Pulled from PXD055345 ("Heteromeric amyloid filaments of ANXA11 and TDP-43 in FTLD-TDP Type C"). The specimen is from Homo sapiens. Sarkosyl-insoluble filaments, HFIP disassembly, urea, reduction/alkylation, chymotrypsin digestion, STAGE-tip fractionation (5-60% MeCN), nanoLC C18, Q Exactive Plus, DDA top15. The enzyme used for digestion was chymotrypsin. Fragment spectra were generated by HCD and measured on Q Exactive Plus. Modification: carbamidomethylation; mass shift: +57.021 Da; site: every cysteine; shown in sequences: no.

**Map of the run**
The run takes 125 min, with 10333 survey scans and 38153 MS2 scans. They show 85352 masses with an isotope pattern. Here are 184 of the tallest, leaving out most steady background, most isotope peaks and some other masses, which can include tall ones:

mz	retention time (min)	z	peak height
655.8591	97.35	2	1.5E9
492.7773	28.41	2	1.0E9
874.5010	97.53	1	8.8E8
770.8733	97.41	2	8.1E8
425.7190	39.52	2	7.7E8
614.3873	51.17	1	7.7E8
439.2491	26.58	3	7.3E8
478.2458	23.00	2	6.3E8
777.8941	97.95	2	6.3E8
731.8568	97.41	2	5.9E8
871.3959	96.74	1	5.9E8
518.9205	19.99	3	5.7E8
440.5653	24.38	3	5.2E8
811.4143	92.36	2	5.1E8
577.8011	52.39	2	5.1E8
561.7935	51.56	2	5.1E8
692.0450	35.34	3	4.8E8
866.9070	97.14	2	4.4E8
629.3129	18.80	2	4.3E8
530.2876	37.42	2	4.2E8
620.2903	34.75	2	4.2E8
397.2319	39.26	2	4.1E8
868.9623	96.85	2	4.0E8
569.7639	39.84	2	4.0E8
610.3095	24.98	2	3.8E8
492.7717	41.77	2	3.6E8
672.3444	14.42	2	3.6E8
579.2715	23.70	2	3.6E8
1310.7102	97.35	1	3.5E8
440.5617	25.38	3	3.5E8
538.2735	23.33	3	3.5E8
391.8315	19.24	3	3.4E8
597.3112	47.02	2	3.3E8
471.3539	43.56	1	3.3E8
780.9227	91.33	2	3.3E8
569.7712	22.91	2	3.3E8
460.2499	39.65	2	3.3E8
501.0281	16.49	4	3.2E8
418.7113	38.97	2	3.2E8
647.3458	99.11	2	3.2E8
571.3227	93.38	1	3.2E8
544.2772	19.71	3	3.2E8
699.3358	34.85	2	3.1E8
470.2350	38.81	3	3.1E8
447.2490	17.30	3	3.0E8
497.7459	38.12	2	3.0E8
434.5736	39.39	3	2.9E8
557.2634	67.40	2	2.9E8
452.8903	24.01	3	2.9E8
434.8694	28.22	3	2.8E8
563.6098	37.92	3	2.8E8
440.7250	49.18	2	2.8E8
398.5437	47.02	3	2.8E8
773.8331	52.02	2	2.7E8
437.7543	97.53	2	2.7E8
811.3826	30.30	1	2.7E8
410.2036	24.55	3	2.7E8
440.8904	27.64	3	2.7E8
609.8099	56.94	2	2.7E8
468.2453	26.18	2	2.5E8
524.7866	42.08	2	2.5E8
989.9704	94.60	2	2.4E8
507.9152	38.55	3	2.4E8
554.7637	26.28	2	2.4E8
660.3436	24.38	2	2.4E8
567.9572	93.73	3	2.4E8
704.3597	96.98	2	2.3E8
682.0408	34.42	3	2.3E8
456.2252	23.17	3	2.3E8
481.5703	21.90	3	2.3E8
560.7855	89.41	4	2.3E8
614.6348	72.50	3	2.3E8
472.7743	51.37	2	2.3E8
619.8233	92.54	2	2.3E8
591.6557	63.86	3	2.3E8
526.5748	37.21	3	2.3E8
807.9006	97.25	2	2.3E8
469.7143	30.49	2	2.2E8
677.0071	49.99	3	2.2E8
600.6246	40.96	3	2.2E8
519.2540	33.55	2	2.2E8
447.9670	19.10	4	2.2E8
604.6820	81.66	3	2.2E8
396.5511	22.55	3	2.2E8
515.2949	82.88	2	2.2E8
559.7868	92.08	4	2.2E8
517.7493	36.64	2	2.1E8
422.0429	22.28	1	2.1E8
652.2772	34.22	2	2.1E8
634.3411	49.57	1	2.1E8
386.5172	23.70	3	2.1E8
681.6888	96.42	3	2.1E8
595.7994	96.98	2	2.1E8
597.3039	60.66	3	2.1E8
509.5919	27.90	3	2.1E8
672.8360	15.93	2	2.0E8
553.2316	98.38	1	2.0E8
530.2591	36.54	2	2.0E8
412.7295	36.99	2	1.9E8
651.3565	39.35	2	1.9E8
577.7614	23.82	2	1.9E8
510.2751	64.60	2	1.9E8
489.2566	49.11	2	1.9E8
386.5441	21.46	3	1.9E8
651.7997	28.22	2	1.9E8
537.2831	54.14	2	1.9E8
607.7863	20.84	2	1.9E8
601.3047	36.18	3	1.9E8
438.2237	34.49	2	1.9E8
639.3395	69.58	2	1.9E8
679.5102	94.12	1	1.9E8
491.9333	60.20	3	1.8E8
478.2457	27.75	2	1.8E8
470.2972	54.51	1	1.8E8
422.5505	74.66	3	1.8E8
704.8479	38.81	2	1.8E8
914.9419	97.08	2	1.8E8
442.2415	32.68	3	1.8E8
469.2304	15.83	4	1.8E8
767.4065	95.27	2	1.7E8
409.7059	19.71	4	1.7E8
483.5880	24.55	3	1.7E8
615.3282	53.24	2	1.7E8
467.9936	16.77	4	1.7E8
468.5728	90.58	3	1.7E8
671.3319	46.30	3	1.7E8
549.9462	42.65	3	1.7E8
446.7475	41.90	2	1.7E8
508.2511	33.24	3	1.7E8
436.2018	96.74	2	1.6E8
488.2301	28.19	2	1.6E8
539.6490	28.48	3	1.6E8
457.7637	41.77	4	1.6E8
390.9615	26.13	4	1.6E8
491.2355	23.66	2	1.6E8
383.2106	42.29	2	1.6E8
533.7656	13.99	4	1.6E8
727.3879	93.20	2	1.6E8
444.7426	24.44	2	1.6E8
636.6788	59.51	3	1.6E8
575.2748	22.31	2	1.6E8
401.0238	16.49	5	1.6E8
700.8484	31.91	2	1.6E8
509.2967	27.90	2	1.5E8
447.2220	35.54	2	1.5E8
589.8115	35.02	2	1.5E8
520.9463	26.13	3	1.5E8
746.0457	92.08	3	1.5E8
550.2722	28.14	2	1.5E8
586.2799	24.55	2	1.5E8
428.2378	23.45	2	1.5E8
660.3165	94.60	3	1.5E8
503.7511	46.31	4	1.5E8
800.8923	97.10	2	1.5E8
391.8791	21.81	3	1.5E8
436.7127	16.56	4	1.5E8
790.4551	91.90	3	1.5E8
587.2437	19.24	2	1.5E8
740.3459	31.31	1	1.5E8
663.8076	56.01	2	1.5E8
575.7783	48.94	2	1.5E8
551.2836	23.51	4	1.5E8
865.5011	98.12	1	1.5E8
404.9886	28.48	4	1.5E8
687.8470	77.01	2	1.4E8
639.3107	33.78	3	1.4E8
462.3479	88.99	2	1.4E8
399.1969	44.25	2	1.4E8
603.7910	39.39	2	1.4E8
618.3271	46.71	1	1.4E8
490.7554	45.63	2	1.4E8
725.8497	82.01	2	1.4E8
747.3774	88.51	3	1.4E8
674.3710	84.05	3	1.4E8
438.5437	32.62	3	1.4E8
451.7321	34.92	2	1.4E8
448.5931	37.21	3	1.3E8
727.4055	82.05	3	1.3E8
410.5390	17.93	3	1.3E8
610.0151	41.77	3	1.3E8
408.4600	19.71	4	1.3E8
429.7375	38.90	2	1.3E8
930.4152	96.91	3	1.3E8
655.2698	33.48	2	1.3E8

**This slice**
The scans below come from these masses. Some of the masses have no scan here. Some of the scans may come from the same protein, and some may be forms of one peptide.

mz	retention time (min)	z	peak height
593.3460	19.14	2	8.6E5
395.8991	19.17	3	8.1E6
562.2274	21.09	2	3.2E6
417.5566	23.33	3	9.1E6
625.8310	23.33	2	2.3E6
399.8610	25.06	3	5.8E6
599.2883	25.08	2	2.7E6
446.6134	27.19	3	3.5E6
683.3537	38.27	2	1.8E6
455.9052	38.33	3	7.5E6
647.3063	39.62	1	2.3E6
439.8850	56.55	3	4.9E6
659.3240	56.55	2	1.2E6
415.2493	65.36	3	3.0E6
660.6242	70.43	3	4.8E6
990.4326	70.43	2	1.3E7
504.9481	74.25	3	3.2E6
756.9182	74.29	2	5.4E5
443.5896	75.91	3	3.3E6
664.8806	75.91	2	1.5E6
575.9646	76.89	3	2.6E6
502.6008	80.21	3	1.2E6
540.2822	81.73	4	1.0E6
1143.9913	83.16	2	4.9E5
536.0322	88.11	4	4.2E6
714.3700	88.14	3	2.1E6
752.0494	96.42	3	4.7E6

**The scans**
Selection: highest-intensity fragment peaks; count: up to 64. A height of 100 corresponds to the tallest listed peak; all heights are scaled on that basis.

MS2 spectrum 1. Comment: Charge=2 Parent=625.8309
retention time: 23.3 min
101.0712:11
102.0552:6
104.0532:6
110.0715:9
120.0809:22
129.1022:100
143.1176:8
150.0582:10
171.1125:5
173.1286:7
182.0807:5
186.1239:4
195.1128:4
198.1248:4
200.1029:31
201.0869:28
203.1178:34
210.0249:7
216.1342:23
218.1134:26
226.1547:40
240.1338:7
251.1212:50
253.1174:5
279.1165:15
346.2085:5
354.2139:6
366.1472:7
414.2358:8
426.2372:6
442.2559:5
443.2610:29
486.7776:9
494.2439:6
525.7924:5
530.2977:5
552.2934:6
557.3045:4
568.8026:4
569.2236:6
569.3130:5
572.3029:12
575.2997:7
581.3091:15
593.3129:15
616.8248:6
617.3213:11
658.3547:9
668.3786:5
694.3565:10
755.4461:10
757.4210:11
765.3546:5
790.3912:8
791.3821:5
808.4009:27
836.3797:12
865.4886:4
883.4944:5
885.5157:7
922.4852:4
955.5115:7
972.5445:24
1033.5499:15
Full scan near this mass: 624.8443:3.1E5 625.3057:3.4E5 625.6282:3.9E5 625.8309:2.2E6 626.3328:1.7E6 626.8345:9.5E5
Ions assigned:
218.1134 → y2+ +QA
346.2085 → y3+ +K
443.2610 → y4+ +P
557.3045 → y5+ +N
658.3547 → y6+ +T
757.4210 → y7+ +V
885.5157 → y8+ +K
972.5445 → y9+ +S
486.7776 → y9++
552.2934 → y10++ +M
279.1165 → b2+ +FM
366.1472 → b3+ +S
494.2439 → b4+ +K
593.3129 → b5+ +V
694.3565 → b6+ +T
808.4009 → b7+ +N
1033.5499 → b9+ +PK
581.3091 → b10++ +Q
200.1029 → y2-H2O+
201.0869 → y2-NH3+
426.2372 → y4-NH3+
575.2997 → b5-H2O+
790.3912 → b7-H2O+
791.3821 → b7-NH3+
572.3029 → b10-H2O++
251.1212 → a2+
616.8248 → parent-H2O++
617.3213 → parent-NH3++
198.1248 → internal SK-H2O
216.1342 → internal SK
226.1547 → internal PK
354.2139 → internal PKQ
101.0712 → imm(Q)
104.0532 → imm(M)
120.0809 → imm(F)
Best match: FMSKVTNPKQA
Chance of being right: 0.99
Next best: none

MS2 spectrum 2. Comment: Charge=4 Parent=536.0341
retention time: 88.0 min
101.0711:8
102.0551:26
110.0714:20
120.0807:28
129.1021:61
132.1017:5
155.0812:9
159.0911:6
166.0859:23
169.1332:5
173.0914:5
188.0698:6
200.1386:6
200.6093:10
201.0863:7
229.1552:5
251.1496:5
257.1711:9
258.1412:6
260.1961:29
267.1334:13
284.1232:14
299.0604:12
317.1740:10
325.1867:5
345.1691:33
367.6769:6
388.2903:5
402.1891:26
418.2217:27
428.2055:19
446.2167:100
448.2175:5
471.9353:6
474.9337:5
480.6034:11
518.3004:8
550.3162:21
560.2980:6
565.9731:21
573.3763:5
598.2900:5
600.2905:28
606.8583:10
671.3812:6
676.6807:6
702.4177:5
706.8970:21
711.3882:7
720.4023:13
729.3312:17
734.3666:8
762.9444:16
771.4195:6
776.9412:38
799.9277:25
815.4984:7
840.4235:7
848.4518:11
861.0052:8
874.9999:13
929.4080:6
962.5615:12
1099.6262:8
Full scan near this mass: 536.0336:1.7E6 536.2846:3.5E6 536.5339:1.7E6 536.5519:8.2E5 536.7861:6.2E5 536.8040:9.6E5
Ions assigned:
132.1017 → y1+ +L
260.1961 → y2+ +K
388.2903 → y3+ +K
573.3763 → y5+ +NA
702.4177 → y6+ +E
815.4984 → y7+ +L
962.5615 → y8+ +F
1099.6262 → y9+ +H
550.3162 → y9++
606.8583 → y10++ +I
671.3812 → y11++ +E
706.8970 → y12++ +A
771.4195 → y13++ +E
799.9277 → y14++ +G
848.4518 → y15++ +P
565.9731 → y15+++
345.1691 → b3+ +RGM
173.0914 → b3++
446.2167 → b4+ +T
600.2905 → b6+ +PG
729.3312 → b7+ +E
929.4080 → b9+ +AE
428.2055 → b4-H2O+
317.1740 → a3+
418.2217 → a4+
155.0812 → internal PG
200.1386 → internal AK
201.0863 → internal EA
251.1496 → internal IH
284.1232 → internal PGE
102.0551 → imm(E)
110.0714 → imm(H)
120.0807 → imm(F)
Best match: RGMTPGEAEIHFLENAKKL
Chance of being right: 0.99
Next best: none

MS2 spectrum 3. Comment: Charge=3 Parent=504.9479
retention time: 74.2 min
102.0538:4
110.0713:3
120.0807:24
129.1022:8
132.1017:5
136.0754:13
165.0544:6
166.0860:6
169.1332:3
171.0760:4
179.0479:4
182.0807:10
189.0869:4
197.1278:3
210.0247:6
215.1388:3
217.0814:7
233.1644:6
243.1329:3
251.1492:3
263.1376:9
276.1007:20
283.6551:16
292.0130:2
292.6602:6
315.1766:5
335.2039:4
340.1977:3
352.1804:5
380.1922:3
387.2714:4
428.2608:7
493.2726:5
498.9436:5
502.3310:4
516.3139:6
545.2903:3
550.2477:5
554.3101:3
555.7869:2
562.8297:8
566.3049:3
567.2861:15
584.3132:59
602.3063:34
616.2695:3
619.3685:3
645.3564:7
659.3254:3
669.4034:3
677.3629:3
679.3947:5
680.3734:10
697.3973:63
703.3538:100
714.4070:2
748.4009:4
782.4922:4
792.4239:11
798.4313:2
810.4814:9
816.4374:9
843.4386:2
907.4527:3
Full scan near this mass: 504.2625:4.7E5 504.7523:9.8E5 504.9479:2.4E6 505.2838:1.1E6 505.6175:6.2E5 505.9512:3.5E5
Ions assigned:
179.0479 → y1+ +C
276.1007 → y2+ +P
545.2903 → y4+ +RL
602.3063 → y5+ +G
703.3538 → y6+ +T
352.1804 → y6++
816.4374 → y7+ +I
584.3132 → b5+
292.6602 → b5++
697.3973 → b6+ +I
810.4814 → b7+ +I
562.8297 → b10++ +TGR
619.3685 → b11++ +L
798.4313 → y7-H2O+
566.3049 → b5-H2O+
567.2861 → b5-NH3+
283.6551 → b5-H2O++
680.3734 → b6-NH3+
340.1977 → b6-H2O++
554.3101 → b10-NH3++
669.4034 → a6+
498.9436 → parent-H2O+++
197.1278 → internal IT-H2O
215.1388 → internal IT
315.1766 → internal TGR
428.2608 → internal ITGR
Best match: QLRADIITGRLPC
Chance of being right: 0.99
Next best: none

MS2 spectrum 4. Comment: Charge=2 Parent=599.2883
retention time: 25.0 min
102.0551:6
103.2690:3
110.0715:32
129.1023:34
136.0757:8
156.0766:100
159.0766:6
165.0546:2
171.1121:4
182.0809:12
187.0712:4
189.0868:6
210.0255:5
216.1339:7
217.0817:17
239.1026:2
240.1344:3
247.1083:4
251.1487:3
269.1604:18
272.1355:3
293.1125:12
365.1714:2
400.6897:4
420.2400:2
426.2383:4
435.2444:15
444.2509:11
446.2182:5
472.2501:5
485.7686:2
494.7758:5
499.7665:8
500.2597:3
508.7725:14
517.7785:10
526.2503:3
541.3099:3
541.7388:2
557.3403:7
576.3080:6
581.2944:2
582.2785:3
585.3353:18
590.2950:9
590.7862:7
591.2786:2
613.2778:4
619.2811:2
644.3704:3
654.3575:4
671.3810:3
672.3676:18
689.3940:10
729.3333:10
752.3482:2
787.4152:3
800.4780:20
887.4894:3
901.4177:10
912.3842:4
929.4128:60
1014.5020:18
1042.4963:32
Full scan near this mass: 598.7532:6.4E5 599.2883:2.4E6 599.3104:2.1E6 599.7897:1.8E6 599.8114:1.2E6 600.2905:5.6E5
Relative to scan 2, this peptide measures about 943.55 Da lighter. The peaks in common include that scan's b4+, b7+ and b9+. Shifted by that mass: that scan's y9+ to 156.0766 (y1+ here).
Ions assigned:
156.0766 → y1+ +H
269.1604 → y2+ +I
752.3482 → y7+
446.2182 → b4+
272.1355 → b5++ +P
729.3333 → b7+ +GE
365.1714 → b7++
400.6897 → b8++ +A
929.4128 → b9+ +E
1042.4963 → b10+ +I
251.1487 → y2-H2O+
582.2785 → b6-H2O+
912.3842 → b9-NH3+
901.4177 → a9+
1014.5020 → a10+
159.0766 → internal GE-CO
187.0712 → internal GE
102.0551 → imm(E)
110.0715 → imm(H)
Best match: RGMTPGEAEIH
Chance of being right: 0.99
Next best: none

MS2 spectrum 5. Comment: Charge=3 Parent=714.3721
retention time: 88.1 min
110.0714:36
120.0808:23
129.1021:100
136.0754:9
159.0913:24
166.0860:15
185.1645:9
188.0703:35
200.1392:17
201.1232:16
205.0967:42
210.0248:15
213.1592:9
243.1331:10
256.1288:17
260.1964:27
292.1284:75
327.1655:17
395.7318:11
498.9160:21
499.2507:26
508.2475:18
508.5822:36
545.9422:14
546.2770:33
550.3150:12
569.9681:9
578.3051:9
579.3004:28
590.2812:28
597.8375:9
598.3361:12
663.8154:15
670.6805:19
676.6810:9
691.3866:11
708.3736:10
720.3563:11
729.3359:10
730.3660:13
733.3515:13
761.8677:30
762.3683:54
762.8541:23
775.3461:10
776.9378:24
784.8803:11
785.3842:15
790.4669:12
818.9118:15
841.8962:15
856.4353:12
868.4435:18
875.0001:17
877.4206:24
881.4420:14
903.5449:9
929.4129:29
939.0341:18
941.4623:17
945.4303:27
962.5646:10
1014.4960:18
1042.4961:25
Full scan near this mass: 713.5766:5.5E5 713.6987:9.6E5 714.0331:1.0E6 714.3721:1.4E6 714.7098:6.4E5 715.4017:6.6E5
The same neutral mass as scan 2, in a different charge state and at about the same time. Recurring here: scan 2's b7+, b9+, y2+, y8+ and y9++.
Ions assigned:
260.1964 → y2+ +KL
962.5646 → y8+
550.3150 → y9++ +H
729.3359 → b7+
929.4129 → b9+ +AE
1042.4961 → b10+ +I
590.2812 → b11++ +H
663.8154 → b12++ +F
720.3563 → b13++ +L
784.8803 → b14++ +E
841.8962 → b15++ +N
877.4206 → b16++ +A
941.4623 → b17++ +K
1014.4960 → a10+
708.3736 → parent-H2O+++
256.1288 → internal TPG
110.0714 → imm(H)
120.0808 → imm(F)
785.3842 → b14++ M+1
Best match: RGMTPGEAEIHFLENAKKL
Chance of being right: 0.90
Next best: none

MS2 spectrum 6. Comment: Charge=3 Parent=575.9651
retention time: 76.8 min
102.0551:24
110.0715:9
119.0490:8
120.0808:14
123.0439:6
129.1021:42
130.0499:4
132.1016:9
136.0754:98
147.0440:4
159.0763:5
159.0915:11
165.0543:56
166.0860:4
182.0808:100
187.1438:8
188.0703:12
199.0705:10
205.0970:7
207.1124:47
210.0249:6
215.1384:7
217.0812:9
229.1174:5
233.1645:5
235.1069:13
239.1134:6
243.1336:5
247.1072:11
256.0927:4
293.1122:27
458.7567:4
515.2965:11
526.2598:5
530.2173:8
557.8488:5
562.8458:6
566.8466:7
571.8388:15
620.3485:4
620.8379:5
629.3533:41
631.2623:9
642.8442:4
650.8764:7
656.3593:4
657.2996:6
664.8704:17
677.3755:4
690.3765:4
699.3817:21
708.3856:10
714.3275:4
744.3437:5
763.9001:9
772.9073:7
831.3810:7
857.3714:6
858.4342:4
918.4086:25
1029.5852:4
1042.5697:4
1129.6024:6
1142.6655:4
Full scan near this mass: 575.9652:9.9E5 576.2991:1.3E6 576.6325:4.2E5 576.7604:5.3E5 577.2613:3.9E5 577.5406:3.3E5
Ions assigned:
182.0808 → y1+ +Y
458.7567 → b8++
1029.5852 → b9+ +L
515.2965 → b9++
1142.6655 → b10+ +L
571.8388 → b10++
629.3533 → b11++ +D
664.8704 → b12++ +A
708.3856 → b13++ +S
772.9073 → b14++ +E
293.1122 → y2-H2O+
620.3485 → b11-H2O++
620.8379 → b11-NH3++
656.3593 → b12-NH3++
699.3817 → b13-H2O++
763.9001 → b14-H2O++
159.0763 → internal SA
187.1438 → internal TL-CO
199.0705 → internal SE-H2O
215.1384 → internal TL
217.0812 → internal SE
229.1174 → internal LD
102.0551 → imm(E)
136.0754 → imm(Y)
Best match: KSAICRVTLLDASEY
Chance of being right: 0.99
Next best: none

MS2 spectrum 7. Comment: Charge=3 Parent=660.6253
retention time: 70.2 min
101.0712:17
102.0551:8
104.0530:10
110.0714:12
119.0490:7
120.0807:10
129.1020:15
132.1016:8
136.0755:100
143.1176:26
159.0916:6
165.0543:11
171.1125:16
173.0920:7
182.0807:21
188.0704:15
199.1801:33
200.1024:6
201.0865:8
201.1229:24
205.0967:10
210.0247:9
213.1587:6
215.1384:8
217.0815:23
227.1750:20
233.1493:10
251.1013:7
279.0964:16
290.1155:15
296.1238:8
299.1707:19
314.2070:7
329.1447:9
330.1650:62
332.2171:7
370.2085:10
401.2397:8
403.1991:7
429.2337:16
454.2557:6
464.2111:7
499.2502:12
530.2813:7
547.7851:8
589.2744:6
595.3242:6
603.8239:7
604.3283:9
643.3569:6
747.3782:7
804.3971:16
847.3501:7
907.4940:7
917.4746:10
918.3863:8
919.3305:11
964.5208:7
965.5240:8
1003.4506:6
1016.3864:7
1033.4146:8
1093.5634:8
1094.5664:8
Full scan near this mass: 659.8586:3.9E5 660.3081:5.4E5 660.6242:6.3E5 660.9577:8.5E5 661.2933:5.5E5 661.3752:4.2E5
Ions assigned:
182.0807 → y1+ +Y
296.1238 → y2+ +N
589.2744 → y5+ +HVG
847.3501 → y7+ +EE
918.3863 → y8+ +A
1033.4146 → y9+ +D
171.1125 → b2+ +AV
299.1707 → b3+ +Q
370.2085 → b4+ +A
499.2502 → b5+ +E
279.0964 → y2-NH3+
1016.3864 → y9-NH3+
143.1176 → a2+
329.1447 → internal QAE
101.0712 → imm(Q)
102.0551 → imm(E)
110.0714 → imm(H)
136.0755 → imm(Y)
Best match: AVQAELGDYDAEEHVGNY
Chance of being right: 0.99
Next best: none

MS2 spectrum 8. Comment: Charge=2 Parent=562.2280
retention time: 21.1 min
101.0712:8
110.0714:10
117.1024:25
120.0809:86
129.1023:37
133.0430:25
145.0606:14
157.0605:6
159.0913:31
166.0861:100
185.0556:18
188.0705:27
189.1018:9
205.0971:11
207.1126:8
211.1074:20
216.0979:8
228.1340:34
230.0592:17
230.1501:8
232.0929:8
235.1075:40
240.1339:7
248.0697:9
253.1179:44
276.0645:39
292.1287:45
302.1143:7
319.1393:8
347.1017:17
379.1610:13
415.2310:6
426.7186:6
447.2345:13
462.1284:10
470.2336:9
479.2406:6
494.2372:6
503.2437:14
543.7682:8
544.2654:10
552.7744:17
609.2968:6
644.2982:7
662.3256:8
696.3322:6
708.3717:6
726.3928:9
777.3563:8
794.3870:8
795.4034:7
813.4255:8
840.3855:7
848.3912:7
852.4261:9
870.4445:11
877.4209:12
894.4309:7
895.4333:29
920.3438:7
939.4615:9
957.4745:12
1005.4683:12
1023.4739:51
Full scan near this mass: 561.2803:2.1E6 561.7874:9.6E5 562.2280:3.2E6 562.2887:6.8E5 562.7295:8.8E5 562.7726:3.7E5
Ions assigned:
205.0971 → y1+ +W
319.1393 → y2+ +N
447.2345 → y3+ +K
662.3256 → y5+ +SQ
777.3563 → y6+ +D
848.3912 → y7+ +A
276.0645 → b2+ +CD
347.1017 → b3+ +A
462.1284 → b4+ +D
302.1143 → y2-NH3+
133.0430 → a1+
248.0697 → a2+
101.0712 → imm(Q)
159.0913 → imm(W)
Best match: CDADSQKNW
Chance of being right: 0.99
Next best: none

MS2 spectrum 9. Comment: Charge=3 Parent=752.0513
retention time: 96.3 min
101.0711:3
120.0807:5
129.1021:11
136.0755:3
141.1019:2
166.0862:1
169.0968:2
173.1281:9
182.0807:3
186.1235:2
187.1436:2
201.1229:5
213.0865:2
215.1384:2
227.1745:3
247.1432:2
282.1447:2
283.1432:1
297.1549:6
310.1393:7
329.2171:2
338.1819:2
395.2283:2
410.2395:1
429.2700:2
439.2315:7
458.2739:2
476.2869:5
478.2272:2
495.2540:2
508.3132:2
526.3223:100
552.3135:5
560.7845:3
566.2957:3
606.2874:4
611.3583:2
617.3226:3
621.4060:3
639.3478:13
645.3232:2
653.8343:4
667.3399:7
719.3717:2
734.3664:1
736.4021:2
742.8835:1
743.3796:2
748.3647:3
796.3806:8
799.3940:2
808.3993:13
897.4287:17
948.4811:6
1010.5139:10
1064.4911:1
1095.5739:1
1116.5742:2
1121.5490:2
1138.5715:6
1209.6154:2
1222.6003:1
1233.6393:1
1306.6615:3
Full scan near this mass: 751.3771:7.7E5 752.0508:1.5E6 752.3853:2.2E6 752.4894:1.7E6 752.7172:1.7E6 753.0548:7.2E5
Ions assigned:
182.0807 → y1+ +Y
338.1819 → y2+ +R
439.2315 → y3+ +T
552.3135 → y4+ +I
667.3399 → y5+ +D
796.3806 → y6+ +E
897.4287 → y7+ +T
1010.5139 → y8+ +L
1138.5715 → y9+ +Q
1209.6154 → y10+ +A
1306.6615 → y11+ +P
653.8343 → y11++
808.3993 → y14++ +PPD
201.1229 → b2+ +TV
329.2171 → b3+ +K
476.2869 → b4+ +F
639.3478 → b5+ +Y
736.4021 → b6+ +P
948.4811 → b8+ +PD
1116.5742 → b10+ +PA
1121.5490 → y9-NH3+
560.7845 → y9-H2O++
645.3232 → y11-NH3++
799.3940 → y14-H2O++
458.2739 → b4-H2O+
719.3717 → b6-NH3+
173.1281 → a2+
611.3583 → a5+
141.1019 → internal PA-CO
169.0968 → internal PA
187.1436 → internal LT-CO
213.0865 → internal PD
215.1384 → internal LT
297.1549 → internal PAQ
310.1393 → internal PPD
410.2395 → internal PAQL
478.2272 → internal PPDPA
606.2874 → internal PPDPAQ
101.0711 → imm(Q)
120.0807 → imm(F)
136.0755 → imm(Y)
Best match: TVKFYPPDPAQLTEDITRY
Chance of being right: 0.99
Next best: none

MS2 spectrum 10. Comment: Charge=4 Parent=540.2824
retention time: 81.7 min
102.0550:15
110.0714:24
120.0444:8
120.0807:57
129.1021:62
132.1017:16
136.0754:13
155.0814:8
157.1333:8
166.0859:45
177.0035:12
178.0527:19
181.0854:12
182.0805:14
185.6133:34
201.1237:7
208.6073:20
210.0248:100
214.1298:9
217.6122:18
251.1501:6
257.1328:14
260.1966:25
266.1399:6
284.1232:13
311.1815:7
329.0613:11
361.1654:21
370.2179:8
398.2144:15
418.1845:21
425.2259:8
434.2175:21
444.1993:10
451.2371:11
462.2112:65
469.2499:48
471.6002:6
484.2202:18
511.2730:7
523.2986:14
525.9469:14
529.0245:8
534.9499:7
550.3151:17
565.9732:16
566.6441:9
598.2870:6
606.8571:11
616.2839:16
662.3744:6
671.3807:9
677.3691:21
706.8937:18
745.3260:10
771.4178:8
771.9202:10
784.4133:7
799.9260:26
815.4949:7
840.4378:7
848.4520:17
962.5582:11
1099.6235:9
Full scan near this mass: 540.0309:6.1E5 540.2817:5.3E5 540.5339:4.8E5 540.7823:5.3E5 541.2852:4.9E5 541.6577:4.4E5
Ions assigned:
132.1017 → y1+ +L
260.1966 → y2+ +K
815.4949 → y7+
962.5582 → y8+ +F
1099.6235 → y9+ +H
550.3151 → y9++
606.8571 → y10++ +I
671.3807 → y11++ +E
706.8937 → y12++ +A
471.6002 → y12+++
771.4178 → y13++ +E
799.9260 → y14++ +G
848.4520 → y15++ +P
565.9732 → y15+++
214.1298 → b2+ +RG
361.1654 → b3+ +M(+15.99)
181.0854 → b3++
462.2112 → b4+ +T
616.2839 → b6+ +PG
745.3260 → b7+ +E
598.2870 → b11++
662.3744 → y11-H2O++
398.2144 → b4-CH4SO+
444.1993 → b4-H2O+
434.2175 → a4+
284.1232 → internal PGE
102.0550 → imm(E)
110.0714 → imm(H)
120.0807 → imm(F)
771.9202 → y13++ M+1
Best match: RGM(+15.99)TPGEAEIHFLENAKKL isolated at M+1
Chance of being right: 0.99
Next best: none

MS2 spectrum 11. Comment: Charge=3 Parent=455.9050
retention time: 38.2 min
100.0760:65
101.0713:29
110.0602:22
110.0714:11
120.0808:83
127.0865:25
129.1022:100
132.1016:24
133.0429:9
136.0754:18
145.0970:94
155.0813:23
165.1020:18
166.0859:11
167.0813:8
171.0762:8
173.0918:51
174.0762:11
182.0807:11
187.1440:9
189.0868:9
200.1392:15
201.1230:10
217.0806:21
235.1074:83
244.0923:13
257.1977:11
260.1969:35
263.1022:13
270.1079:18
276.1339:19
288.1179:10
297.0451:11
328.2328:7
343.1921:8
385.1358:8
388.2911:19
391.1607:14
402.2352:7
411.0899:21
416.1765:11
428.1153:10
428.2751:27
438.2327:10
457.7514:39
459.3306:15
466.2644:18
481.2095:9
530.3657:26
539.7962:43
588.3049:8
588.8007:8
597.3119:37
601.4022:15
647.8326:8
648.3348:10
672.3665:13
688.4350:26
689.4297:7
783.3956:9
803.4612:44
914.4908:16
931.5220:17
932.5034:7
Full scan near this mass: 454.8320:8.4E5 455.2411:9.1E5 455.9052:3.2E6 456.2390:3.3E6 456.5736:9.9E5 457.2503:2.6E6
Ions assigned:
132.1016 → y1+ +L
260.1969 → y2+ +K
388.2911 → y3+ +K
459.3306 → y4+ +A
530.3657 → y5+ +A
601.4022 → y6+ +A
688.4350 → y7+ +S
803.4612 → y8+ +D
402.2352 → y8++
931.5220 → y9+ +Q
466.2644 → y9++
539.7962 → y10++ +F
597.3119 → y11++ +D
647.8326 → y12++ +T
173.0918 → b2+ +AT
288.1179 → b3+ +D
914.4908 → y9-NH3+
457.7514 → y9-NH3++
588.3049 → y11-H2O++
588.8007 → y11-NH3++
155.0813 → b2-H2O+
270.1079 → b3-H2O+
145.0970 → a2+
189.0868 → internal TD-CO
200.1392 → internal AK
217.0806 → internal TD
235.1074 → internal DF-CO
244.0923 → internal QD
257.1977 → internal KK
263.1022 → internal DF
276.1339 → internal FQ
328.2328 → internal AKK
391.1607 → internal DFQ
101.0713 → imm(Q)
120.0808 → imm(F)
648.3348 → y12++ M+1
Best match: ATDFQDSAAAKKL
Chance of being right: 0.99
Next best: none

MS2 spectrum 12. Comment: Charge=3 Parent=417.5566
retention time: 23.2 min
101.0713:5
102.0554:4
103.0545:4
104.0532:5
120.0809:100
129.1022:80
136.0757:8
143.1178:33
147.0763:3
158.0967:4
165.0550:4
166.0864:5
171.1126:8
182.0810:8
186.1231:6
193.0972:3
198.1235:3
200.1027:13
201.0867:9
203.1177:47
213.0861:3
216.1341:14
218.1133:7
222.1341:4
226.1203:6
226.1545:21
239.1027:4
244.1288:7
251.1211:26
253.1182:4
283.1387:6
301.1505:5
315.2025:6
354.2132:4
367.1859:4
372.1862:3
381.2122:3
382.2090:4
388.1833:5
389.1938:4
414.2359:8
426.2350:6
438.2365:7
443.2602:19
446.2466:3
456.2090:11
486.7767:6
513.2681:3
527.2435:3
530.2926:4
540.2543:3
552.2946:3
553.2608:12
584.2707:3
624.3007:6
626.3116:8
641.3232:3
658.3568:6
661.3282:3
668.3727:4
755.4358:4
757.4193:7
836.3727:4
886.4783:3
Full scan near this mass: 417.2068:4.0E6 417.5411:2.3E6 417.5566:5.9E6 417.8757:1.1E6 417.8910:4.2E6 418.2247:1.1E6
Same neutral mass as scan 1, at another charge and at about the same time. Shared peaks include scan 1's y2+, y4+, y6+, y7+, y9++ and y10++.
Ions assigned:
218.1133 → y2+ +QA
443.2602 → y4+ +PK
222.1341 → y4++
658.3568 → y6+ +TN
757.4193 → y7+ +V
486.7767 → y9++ +SK
552.2946 → y10++ +M
200.1027 → y2-H2O+
201.0867 → y2-NH3+
426.2350 → y4-NH3+
641.3232 → y6-NH3+
251.1211 → a2+
315.2025 → internal SKV
354.2132 → internal PKQ
101.0713 → imm(Q)
104.0532 → imm(M)
120.0809 → imm(F)
Best match: FMSKVTNPKQA
Chance of being right: 0.99
Next best: none

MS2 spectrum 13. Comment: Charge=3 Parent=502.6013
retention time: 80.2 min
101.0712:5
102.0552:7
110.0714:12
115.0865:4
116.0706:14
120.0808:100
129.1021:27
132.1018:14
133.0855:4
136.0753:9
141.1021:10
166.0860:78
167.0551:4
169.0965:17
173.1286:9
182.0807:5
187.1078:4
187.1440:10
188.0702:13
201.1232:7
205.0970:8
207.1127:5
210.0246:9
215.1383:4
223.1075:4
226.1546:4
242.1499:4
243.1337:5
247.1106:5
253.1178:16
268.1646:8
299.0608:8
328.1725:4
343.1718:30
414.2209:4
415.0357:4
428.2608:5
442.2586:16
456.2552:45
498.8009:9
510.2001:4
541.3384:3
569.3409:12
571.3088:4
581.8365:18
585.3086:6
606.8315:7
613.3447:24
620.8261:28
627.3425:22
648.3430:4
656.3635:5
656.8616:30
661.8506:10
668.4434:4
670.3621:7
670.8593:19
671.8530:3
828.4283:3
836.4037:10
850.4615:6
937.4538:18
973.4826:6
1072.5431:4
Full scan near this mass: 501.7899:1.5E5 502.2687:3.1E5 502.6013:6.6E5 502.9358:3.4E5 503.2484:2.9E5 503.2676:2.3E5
Ions assigned:
166.0860 → y1+ +F
253.1178 → y2+ +S
510.2001 → y4+ +PC
836.4037 → y7+ +GRL
937.4538 → y8+ +T
343.1718 → b3+ +RAD
456.2552 → b4+ +I
569.3409 → b5+ +I
442.2586 → b8++ +TGR
498.8009 → b9++ +L
627.3425 → b11++ +PC
670.8593 → b12++ +S
661.8506 → b12-H2O++
428.2608 → a4+
187.1440 → internal IT-CO
215.1383 → internal IT
120.0808 → imm(F)
Best match: RADIITGRLPCSF
Chance of being right: 0.99
Next best: none

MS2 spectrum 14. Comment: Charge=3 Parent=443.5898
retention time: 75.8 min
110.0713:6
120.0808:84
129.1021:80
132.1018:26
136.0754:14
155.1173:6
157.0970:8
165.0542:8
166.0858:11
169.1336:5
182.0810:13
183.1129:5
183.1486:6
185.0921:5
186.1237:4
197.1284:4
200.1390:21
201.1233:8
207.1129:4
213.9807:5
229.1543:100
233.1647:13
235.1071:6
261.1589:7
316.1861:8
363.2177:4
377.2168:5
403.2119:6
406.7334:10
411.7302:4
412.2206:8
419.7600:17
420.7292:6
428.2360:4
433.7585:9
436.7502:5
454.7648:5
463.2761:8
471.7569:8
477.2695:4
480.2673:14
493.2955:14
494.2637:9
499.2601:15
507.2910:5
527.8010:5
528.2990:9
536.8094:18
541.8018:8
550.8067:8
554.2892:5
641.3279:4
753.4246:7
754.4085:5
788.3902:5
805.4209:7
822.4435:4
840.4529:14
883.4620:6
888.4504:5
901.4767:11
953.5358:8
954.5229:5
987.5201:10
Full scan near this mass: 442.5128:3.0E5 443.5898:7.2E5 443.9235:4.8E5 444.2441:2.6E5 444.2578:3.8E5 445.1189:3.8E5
Ions assigned:
132.1018 → y1+ +L
229.1543 → y2+ +P
316.1861 → y3+ +S
200.1390 → b2+ +KA
412.2206 → b4+ +PD
753.4246 → b7+ +KNV
377.2168 → b7++
433.7585 → b8++ +I
507.2910 → b9++ +F
550.8067 → b10++ +S
183.1129 → b2-NH3+
541.8018 → b10-H2O++
554.2892 → internal PDKNV
120.0808 → imm(F)
Best match: KAPDKNVIFSPL
Chance of being right: 0.99
Next best: none

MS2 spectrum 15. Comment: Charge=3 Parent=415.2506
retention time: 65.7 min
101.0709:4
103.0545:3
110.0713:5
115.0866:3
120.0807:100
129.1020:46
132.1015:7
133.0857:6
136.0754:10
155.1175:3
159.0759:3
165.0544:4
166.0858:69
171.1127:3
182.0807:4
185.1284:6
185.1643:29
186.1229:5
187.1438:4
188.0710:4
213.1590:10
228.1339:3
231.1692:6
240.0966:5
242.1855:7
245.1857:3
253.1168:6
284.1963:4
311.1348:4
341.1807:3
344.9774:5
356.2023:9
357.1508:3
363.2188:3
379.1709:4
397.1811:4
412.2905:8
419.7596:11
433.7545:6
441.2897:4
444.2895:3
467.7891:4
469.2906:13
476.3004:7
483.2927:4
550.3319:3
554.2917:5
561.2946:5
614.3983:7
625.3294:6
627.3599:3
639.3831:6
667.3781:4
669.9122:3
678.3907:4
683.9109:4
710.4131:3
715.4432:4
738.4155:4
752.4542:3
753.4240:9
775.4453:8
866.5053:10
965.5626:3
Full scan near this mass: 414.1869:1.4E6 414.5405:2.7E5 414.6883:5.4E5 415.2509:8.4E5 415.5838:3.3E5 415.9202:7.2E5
Ions assigned:
166.0858 → y1+ +F
213.1590 → b2+ +VL
412.2905 → b4+ +KA
752.4542 → b7+ +PDK
866.5053 → b8+ +N
433.7545 → b8++
965.5626 → b9+ +V
483.2927 → b9++
185.1643 → a2+
242.1855 → internal LK
341.1807 → internal PDK
554.2917 → internal PDKNV
667.3781 → internal PDKNVI
120.0807 → imm(F)
Best match: VLKAPDKNVIF
Chance of being right: 0.99
Next best: none

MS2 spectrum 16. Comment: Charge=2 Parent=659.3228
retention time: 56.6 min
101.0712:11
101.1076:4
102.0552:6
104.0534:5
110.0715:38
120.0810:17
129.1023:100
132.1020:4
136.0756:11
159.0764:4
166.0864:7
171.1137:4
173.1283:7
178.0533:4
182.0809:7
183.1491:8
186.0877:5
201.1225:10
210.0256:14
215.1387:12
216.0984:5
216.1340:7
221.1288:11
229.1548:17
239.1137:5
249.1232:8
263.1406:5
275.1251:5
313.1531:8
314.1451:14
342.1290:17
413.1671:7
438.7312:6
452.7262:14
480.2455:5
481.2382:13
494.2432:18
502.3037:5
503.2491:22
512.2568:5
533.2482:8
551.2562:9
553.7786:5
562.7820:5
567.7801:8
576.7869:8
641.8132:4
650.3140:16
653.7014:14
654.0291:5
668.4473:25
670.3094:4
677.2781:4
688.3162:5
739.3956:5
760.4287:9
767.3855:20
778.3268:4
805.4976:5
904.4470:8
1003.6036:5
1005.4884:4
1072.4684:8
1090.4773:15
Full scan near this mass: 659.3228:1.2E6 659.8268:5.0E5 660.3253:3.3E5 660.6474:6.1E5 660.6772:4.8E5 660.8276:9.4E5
Ions assigned:
166.0864 → y1+ +F
313.1531 → y2+ +F
551.2562 → y4+ +HT
688.3162 → y5+ +H
1090.4773 → y8+ +CIE
767.3855 → b6+
904.4470 → b7+ +H
452.7262 → b7++
1005.4884 → b8+ +T
503.2491 → b8++
576.7869 → b9++ +F
533.2482 → y4-H2O+
670.3094 → y5-H2O+
1072.4684 → y8-H2O+
494.2432 → b8-H2O++
567.7801 → b9-H2O++
101.1076 → a1+
739.3956 → a6+
650.3140 → parent-H2O++
102.0552 → imm(E)
110.0715 → imm(H)
120.0810 → imm(F)
Best match: KVCIEHHTFF
Chance of being right: 0.99
Next best: none

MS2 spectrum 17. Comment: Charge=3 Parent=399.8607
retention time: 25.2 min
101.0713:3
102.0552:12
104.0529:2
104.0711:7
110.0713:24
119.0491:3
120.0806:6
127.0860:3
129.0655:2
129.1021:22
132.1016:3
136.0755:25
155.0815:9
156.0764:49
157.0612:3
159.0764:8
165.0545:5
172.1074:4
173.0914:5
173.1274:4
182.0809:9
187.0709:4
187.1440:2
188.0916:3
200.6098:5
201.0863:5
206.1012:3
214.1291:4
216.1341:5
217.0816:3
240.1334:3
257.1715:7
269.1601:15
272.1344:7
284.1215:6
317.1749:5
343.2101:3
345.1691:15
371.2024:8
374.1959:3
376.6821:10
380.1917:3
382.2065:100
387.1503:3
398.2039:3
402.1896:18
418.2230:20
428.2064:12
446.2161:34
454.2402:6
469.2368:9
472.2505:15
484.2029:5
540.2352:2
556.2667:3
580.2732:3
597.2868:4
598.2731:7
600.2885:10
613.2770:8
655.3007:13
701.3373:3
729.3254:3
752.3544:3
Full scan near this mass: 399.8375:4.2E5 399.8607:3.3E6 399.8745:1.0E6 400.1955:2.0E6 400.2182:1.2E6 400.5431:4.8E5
The same neutral mass as scan 4, at another charge and at about the same time. The peaks in common include that scan's b4+, b5++, b7+, y1+, y2+ and y7+.
Ions assigned:
156.0764 → y1+ +H
269.1601 → y2+ +I
398.2039 → y3+ +E
469.2368 → y4+ +A
598.2731 → y5+ +E
655.3007 → y6+ +G
752.3544 → y7+ +P
376.6821 → y7++
214.1291 → b2+ +RG
345.1691 → b3+ +M
173.0914 → b3++
446.2161 → b4+ +T
272.1344 → b5++ +P
600.2885 → b6+ +G
729.3254 → b7+ +E
380.1917 → y3-H2O+
580.2732 → y5-H2O+
428.2064 → b4-H2O+
317.1749 → a3+
418.2230 → a4+
701.3373 → a7+
284.1215 → internal PGE
387.1503 → internal GEAE
484.2029 → internal PGEAE
597.2868 → internal PGEAEI
102.0552 → imm(E)
104.0529 → imm(M)
110.0713 → imm(H)
Best match: RGMTPGEAEIH
Chance of being right: 0.99
Next best: none

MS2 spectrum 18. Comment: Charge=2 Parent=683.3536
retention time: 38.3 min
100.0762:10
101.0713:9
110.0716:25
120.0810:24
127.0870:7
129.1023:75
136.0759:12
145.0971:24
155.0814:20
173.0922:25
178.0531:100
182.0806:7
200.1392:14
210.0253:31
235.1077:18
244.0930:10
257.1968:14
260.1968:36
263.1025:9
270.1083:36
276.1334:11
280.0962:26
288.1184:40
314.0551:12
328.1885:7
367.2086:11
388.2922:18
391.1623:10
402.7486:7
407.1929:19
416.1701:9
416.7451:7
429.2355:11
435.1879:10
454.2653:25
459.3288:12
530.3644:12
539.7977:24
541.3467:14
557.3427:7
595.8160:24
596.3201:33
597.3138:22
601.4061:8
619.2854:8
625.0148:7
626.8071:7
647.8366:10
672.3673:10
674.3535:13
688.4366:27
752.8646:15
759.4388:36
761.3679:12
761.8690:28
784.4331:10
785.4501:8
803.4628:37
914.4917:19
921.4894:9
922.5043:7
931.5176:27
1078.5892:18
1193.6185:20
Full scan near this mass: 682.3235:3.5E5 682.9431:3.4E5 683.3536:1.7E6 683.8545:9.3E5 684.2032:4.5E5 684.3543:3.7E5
Same neutral mass as scan 11, in a different charge state and at about the same time. Shared peaks include that scan's y5+, y6+, y7+, y8+, y9+, y10++, y11++ and y12++.
Ions assigned:
260.1968 → y2+ +KL
388.2922 → y3+ +K
459.3288 → y4+ +A
530.3644 → y5+ +A
601.4061 → y6+ +A
688.4366 → y7+ +S
803.4628 → y8+ +D
931.5176 → y9+ +Q
1078.5892 → y10+ +F
539.7977 → y10++
1193.6185 → y11+ +D
597.3138 → y11++
647.8366 → y12++ +T
173.0922 → b2+ +AT
288.1184 → b3+ +D
435.1879 → b4+ +F
785.4501 → y8-H2O+
914.4917 → y9-NH3+
155.0814 → b2-H2O+
270.1083 → b3-H2O+
145.0971 → a2+
407.1929 → a4+
674.3535 → parent-H2O++
200.1392 → internal AK
235.1077 → internal DF-CO
244.0930 → internal QD
257.1968 → internal KK
263.1025 → internal DF
276.1334 → internal FQ
391.1623 → internal DFQ
101.0713 → imm(Q)
120.0810 → imm(F)
Best match: ATDFQDSAAAKKL
Chance of being right: 0.99
Next best: none

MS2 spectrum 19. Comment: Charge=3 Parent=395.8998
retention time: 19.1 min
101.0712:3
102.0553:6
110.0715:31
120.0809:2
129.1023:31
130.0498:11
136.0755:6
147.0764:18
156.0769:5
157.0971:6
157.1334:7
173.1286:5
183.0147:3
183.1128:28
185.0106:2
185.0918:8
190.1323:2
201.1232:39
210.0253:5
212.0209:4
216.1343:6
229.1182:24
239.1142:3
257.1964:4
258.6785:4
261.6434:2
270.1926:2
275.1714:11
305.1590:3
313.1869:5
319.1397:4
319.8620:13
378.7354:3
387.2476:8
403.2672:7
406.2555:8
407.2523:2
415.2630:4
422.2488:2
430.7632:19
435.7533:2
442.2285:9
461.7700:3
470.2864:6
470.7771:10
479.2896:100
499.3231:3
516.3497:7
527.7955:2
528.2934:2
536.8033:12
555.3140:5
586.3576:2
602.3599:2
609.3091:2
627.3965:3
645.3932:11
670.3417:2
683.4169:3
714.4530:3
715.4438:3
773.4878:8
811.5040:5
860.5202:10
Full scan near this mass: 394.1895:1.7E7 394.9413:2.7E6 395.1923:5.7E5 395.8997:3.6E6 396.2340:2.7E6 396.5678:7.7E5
Ions assigned:
147.0764 → y1+ +Q
275.1714 → y2+ +K
403.2672 → y3+ +K
516.3497 → y4+ +I
258.6785 → y4++
645.3932 → y5+ +E
773.4878 → y6+ +K
387.2476 → y6++
860.5202 → y7+ +S
430.7632 → y7++
479.2896 → y8++ +P
319.8620 → y8+++
536.8033 → y9++ +D
229.1182 → b2+ +LD
670.3417 → b6+
130.0498 → y1-NH3+
499.3231 → y4-NH3+
378.7354 → y6-NH3++
422.2488 → y7-NH3++
470.2864 → y8-H2O++
470.7771 → y8-NH3++
527.7955 → y9-H2O++
528.2934 → y9-NH3++
201.1232 → a2+
157.0971 → internal PS-CO
185.0918 → internal PS
216.1343 → internal SK
257.1964 → internal KK
313.1869 → internal PSK
442.2285 → internal PSKE
555.3140 → internal PSKEI
101.0712 → imm(Q)
102.0553 → imm(E)
Best match: LDPSKEIKKQ
Chance of being right: 0.99
Next best: none

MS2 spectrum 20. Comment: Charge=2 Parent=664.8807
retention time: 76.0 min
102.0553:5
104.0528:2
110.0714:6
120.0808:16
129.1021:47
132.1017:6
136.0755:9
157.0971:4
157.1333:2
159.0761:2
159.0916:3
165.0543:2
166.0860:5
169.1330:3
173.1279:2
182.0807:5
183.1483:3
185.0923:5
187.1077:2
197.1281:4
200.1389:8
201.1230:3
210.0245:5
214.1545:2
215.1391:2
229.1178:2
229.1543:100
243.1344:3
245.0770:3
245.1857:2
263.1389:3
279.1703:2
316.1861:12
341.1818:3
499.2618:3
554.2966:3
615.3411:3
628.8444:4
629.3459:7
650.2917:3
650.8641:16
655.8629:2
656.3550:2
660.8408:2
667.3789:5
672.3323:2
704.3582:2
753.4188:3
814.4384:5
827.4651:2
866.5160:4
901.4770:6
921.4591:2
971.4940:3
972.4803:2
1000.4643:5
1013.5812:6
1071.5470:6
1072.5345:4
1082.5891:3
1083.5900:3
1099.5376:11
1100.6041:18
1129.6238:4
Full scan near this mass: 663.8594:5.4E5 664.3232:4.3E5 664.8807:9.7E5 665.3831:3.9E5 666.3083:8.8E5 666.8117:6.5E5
The same neutral mass as scan 14, in a different charge state and at about the same time. The peaks in common include that scan's b2+, b7+, y1+, y2+ and y3+.
Ions assigned:
132.1017 → y1+ +L
229.1543 → y2+ +P
316.1861 → y3+ +S
1129.6238 → y10+
200.1389 → b2+ +KA
753.4188 → b7+
866.5160 → b8+ +I
1013.5812 → b9+ +F
1100.6041 → b10+ +S
1082.5891 → b10-H2O+
1083.5900 → b10-NH3+
157.0971 → internal SP-CO
185.0923 → internal SP
341.1818 → internal PDK
667.3789 → internal PDKNVI
120.0808 → imm(F)
Best match: KAPDKNVIFSPL
Chance of being right: 0.99
Next best: none

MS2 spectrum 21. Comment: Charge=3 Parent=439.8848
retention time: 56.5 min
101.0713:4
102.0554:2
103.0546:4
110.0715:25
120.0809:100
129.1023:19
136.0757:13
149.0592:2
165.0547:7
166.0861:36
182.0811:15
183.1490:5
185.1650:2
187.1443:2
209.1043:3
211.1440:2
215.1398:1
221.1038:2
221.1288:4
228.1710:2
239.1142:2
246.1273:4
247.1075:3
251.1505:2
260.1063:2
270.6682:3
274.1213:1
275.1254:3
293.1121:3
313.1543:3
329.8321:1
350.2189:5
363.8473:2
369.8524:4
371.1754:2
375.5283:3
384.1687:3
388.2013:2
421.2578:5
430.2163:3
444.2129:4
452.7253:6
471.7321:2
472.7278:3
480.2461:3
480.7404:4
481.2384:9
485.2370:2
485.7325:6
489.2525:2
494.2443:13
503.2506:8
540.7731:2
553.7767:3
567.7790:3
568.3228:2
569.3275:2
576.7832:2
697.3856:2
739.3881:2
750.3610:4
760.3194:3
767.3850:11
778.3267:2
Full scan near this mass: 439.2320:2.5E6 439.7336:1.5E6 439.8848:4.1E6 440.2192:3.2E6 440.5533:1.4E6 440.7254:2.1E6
Same neutral mass as scan 16, at another charge and at about the same time. Shared peaks include that scan's b6+, b7++, b8++, b9++, y1+ and y2+.
Ions assigned:
166.0861 → y1+ +F
313.1543 → y2+ +F
228.1710 → b2+ +KV
388.2013 → b3+ +C
767.3850 → b6+ +IEH
452.7253 → b7++ +H
503.2506 → b8++ +T
576.7832 → b9++ +F
211.1440 → b2-NH3+
371.1754 → b3-NH3+
750.3610 → b6-NH3+
444.2129 → b7-NH3++
494.2443 → b8-H2O++
567.7790 → b9-H2O++
739.3881 → a6+
221.1038 → internal HT-H2O
239.1142 → internal HT
246.1273 → internal CI-CO
260.1063 → internal VC
274.1213 → internal CI
275.1254 → internal HH
102.0554 → imm(E)
110.0715 → imm(H)
120.0809 → imm(F)
Best match: KVCIEHHTFF
Chance of being right: 0.99
Next best: none

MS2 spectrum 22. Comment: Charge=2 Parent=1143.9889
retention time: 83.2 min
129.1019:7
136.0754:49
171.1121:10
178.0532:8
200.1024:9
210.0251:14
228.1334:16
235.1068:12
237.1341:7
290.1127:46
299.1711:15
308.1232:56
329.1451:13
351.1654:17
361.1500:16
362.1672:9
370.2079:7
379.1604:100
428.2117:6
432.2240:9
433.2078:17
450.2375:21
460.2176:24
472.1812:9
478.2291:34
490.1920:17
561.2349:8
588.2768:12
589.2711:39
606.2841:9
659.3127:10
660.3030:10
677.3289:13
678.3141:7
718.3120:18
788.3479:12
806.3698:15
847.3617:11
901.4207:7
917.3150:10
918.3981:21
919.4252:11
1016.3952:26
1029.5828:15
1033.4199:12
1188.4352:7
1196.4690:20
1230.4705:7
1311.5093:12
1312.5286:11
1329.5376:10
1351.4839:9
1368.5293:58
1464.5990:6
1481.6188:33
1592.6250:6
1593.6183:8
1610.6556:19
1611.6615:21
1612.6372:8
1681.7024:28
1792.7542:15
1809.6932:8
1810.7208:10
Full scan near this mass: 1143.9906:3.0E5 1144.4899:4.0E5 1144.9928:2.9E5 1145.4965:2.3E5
Against scan 7, this peptide measures about 307.11 Da heavier. Recurring here: that scan's y5+, y7+, y8+ and y9+. Shifted by that mass: that scan's b2+ to 478.2291 (b5+ here), b3+ to 606.2841 (b6+ here), b4+ to 677.3289 (b7+ here), b5+ to 806.3698 (b8+ here).
Ions assigned:
589.2711 → y5+
718.3120 → y6+ +E
847.3617 → y7+ +E
918.3981 → y8+ +A
1033.4199 → y9+ +D
1196.4690 → y10+ +Y
1311.5093 → y11+ +D
1368.5293 → y12+ +G
1481.6188 → y13+ +L
1610.6556 → y14+ +E
1681.7024 → y15+ +A
308.1232 → b3+ +GSY
379.1604 → b4+ +A
478.2291 → b5+ +V
606.2841 → b6+ +Q
677.3289 → b7+ +A
806.3698 → b8+ +E
1016.3952 → y9-NH3+
1351.4839 → y12-NH3+
1464.5990 → y13-NH3+
1592.6250 → y14-H2O+
1593.6183 → y14-NH3+
1792.7542 → y16-NH3+
290.1127 → b3-H2O+
361.1500 → b4-H2O+
460.2176 → b5-H2O+
588.2768 → b6-H2O+
659.3127 → b7-H2O+
660.3030 → b7-NH3+
788.3479 → b8-H2O+
351.1654 → a4+
171.1121 → internal AV
200.1024 → internal QA
228.1334 → internal VQ
235.1068 → internal YA
237.1341 → internal HV
299.1711 → internal AVQ
329.1451 → internal QAE
370.2079 → internal AVQA
428.2117 → internal VQAE
136.0754 → imm(Y)
1611.6615 → y14+ M+1
Best match: GSYAVQAELGDYDAEEHVGNY
Chance of being right: 0.99
Next best: none

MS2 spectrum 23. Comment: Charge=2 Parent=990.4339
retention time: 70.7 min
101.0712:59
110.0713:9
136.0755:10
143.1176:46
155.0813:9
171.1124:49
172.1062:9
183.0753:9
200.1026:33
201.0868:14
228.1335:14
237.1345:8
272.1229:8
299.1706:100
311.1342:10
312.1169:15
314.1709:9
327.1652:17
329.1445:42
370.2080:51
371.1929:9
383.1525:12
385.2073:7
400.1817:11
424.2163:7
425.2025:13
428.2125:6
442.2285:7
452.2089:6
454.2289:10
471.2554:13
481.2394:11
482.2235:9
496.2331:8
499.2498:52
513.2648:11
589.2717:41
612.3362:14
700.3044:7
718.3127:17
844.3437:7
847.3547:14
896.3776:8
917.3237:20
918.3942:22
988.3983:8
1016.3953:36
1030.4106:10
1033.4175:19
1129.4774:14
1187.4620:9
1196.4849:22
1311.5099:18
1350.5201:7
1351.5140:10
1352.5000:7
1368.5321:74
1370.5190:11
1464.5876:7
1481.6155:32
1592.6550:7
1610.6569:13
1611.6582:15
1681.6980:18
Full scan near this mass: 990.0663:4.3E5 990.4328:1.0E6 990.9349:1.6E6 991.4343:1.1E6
Same neutral mass as scan 7, at another charge. Shared peaks include that scan's b2+, b3+, b4+, b5+, y5+, y7+, y8+ and y9+.
Ions assigned:
452.2089 → y4+
589.2717 → y5+ +H
718.3127 → y6+ +E
847.3547 → y7+ +E
918.3942 → y8+ +A
1033.4175 → y9+ +D
1196.4849 → y10+ +Y
1311.5099 → y11+ +D
1368.5321 → y12+ +G
1481.6155 → y13+ +L
1610.6569 → y14+ +E
1681.6980 → y15+ +A
171.1124 → b2+ +AV
299.1706 → b3+ +Q
370.2080 → b4+ +A
499.2498 → b5+ +E
612.3362 → b6+ +L
700.3044 → y6-H2O+
1016.3953 → y9-NH3+
1350.5201 → y12-H2O+
1351.5140 → y12-NH3+
1464.5876 → y13-NH3+
1592.6550 → y14-H2O+
896.3776 → y16-H2O++
481.2394 → b5-H2O+
482.2235 → b5-NH3+
143.1176 → a2+
471.2554 → a5+
172.1062 → internal QA-CO
183.0753 → internal AE-H2O
200.1026 → internal QA
201.0868 → internal AE
228.1335 → internal VQ
237.1345 → internal HV
311.1342 → internal QAE-H2O
314.1709 → internal AEL
329.1445 → internal QAE
371.1929 → internal AELG
428.2125 → internal VQAE
442.2285 → internal QAEL
101.0712 → imm(Q)
110.0713 → imm(H)
136.0755 → imm(Y)
1611.6582 → y14+ M+1
Best match: AVQAELGDYDAEEHVGNY
Chance of being right: 0.99
Next best: none

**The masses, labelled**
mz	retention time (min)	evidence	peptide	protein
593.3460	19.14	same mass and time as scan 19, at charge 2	LDPSKEIKKQ	EPB41L1
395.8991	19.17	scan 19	LDPSKEIKKQ	EPB41L1
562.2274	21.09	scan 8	CDADSQKNW	EPB41L1
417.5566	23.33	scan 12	FMSKVTNPKQA	SERPINA3
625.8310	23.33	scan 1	FMSKVTNPKQA	SERPINA3
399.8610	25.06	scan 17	RGMTPGEAEIH	EPB41L1
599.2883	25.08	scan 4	RGMTPGEAEIH	EPB41L1
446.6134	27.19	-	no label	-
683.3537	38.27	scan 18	ATDFQDSAAAKKL	SERPINA3
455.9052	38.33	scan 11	ATDFQDSAAAKKL	SERPINA3
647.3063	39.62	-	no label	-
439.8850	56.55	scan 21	KVCIEHHTFF	EPB41L1
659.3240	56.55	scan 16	KVCIEHHTFF	EPB41L1
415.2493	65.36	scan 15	VLKAPDKNVIF	SERPINA3
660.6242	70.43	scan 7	AVQAELGDYDAEEHVGNY	EPB41L1
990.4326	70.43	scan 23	AVQAELGDYDAEEHVGNY	EPB41L1
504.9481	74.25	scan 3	QLRADIITGRLPC	EPB41L1
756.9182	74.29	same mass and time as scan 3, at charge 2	QLRADIITGRLPC	EPB41L1
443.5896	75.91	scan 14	KAPDKNVIFSPL	SERPINA3
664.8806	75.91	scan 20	KAPDKNVIFSPL	SERPINA3
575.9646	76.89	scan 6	KSAICRVTLLDASEY	EPB41L1
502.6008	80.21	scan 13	RADIITGRLPCSF	EPB41L1
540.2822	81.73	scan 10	RGM(+15.99)TPGEAEIHFLENAKKL isolated at M+1	EPB41L1
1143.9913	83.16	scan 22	GSYAVQAELGDYDAEEHVGNY	EPB41L1
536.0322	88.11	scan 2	RGMTPGEAEIHFLENAKKL	EPB41L1
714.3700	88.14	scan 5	RGMTPGEAEIHFLENAKKL	EPB41L1
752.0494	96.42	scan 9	TVKFYPPDPAQLTEDITRY	EPB41L1

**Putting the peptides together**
- Scans 1, 11, 12, 14, 15, 18 and 20: 4 peptides of Alpha-1-antichymotrypsin (SERPINA3, P01011). These scans cover residues 65-78, 167-179 and 413-423 of its 423 residues.
- Scans 2, 3, 4, 5, 6, 7, 8, 9, 10, 13, 16, 17, 19, 21, 22 and 23: 11 peptides of Band 4.1-like protein 1 (EPB41L1, Q9H4G0). These scans cover residues 95-109, 143-161, 172-190, 195-209, 216-236, 262-280 and 365-374 of its 881 residues.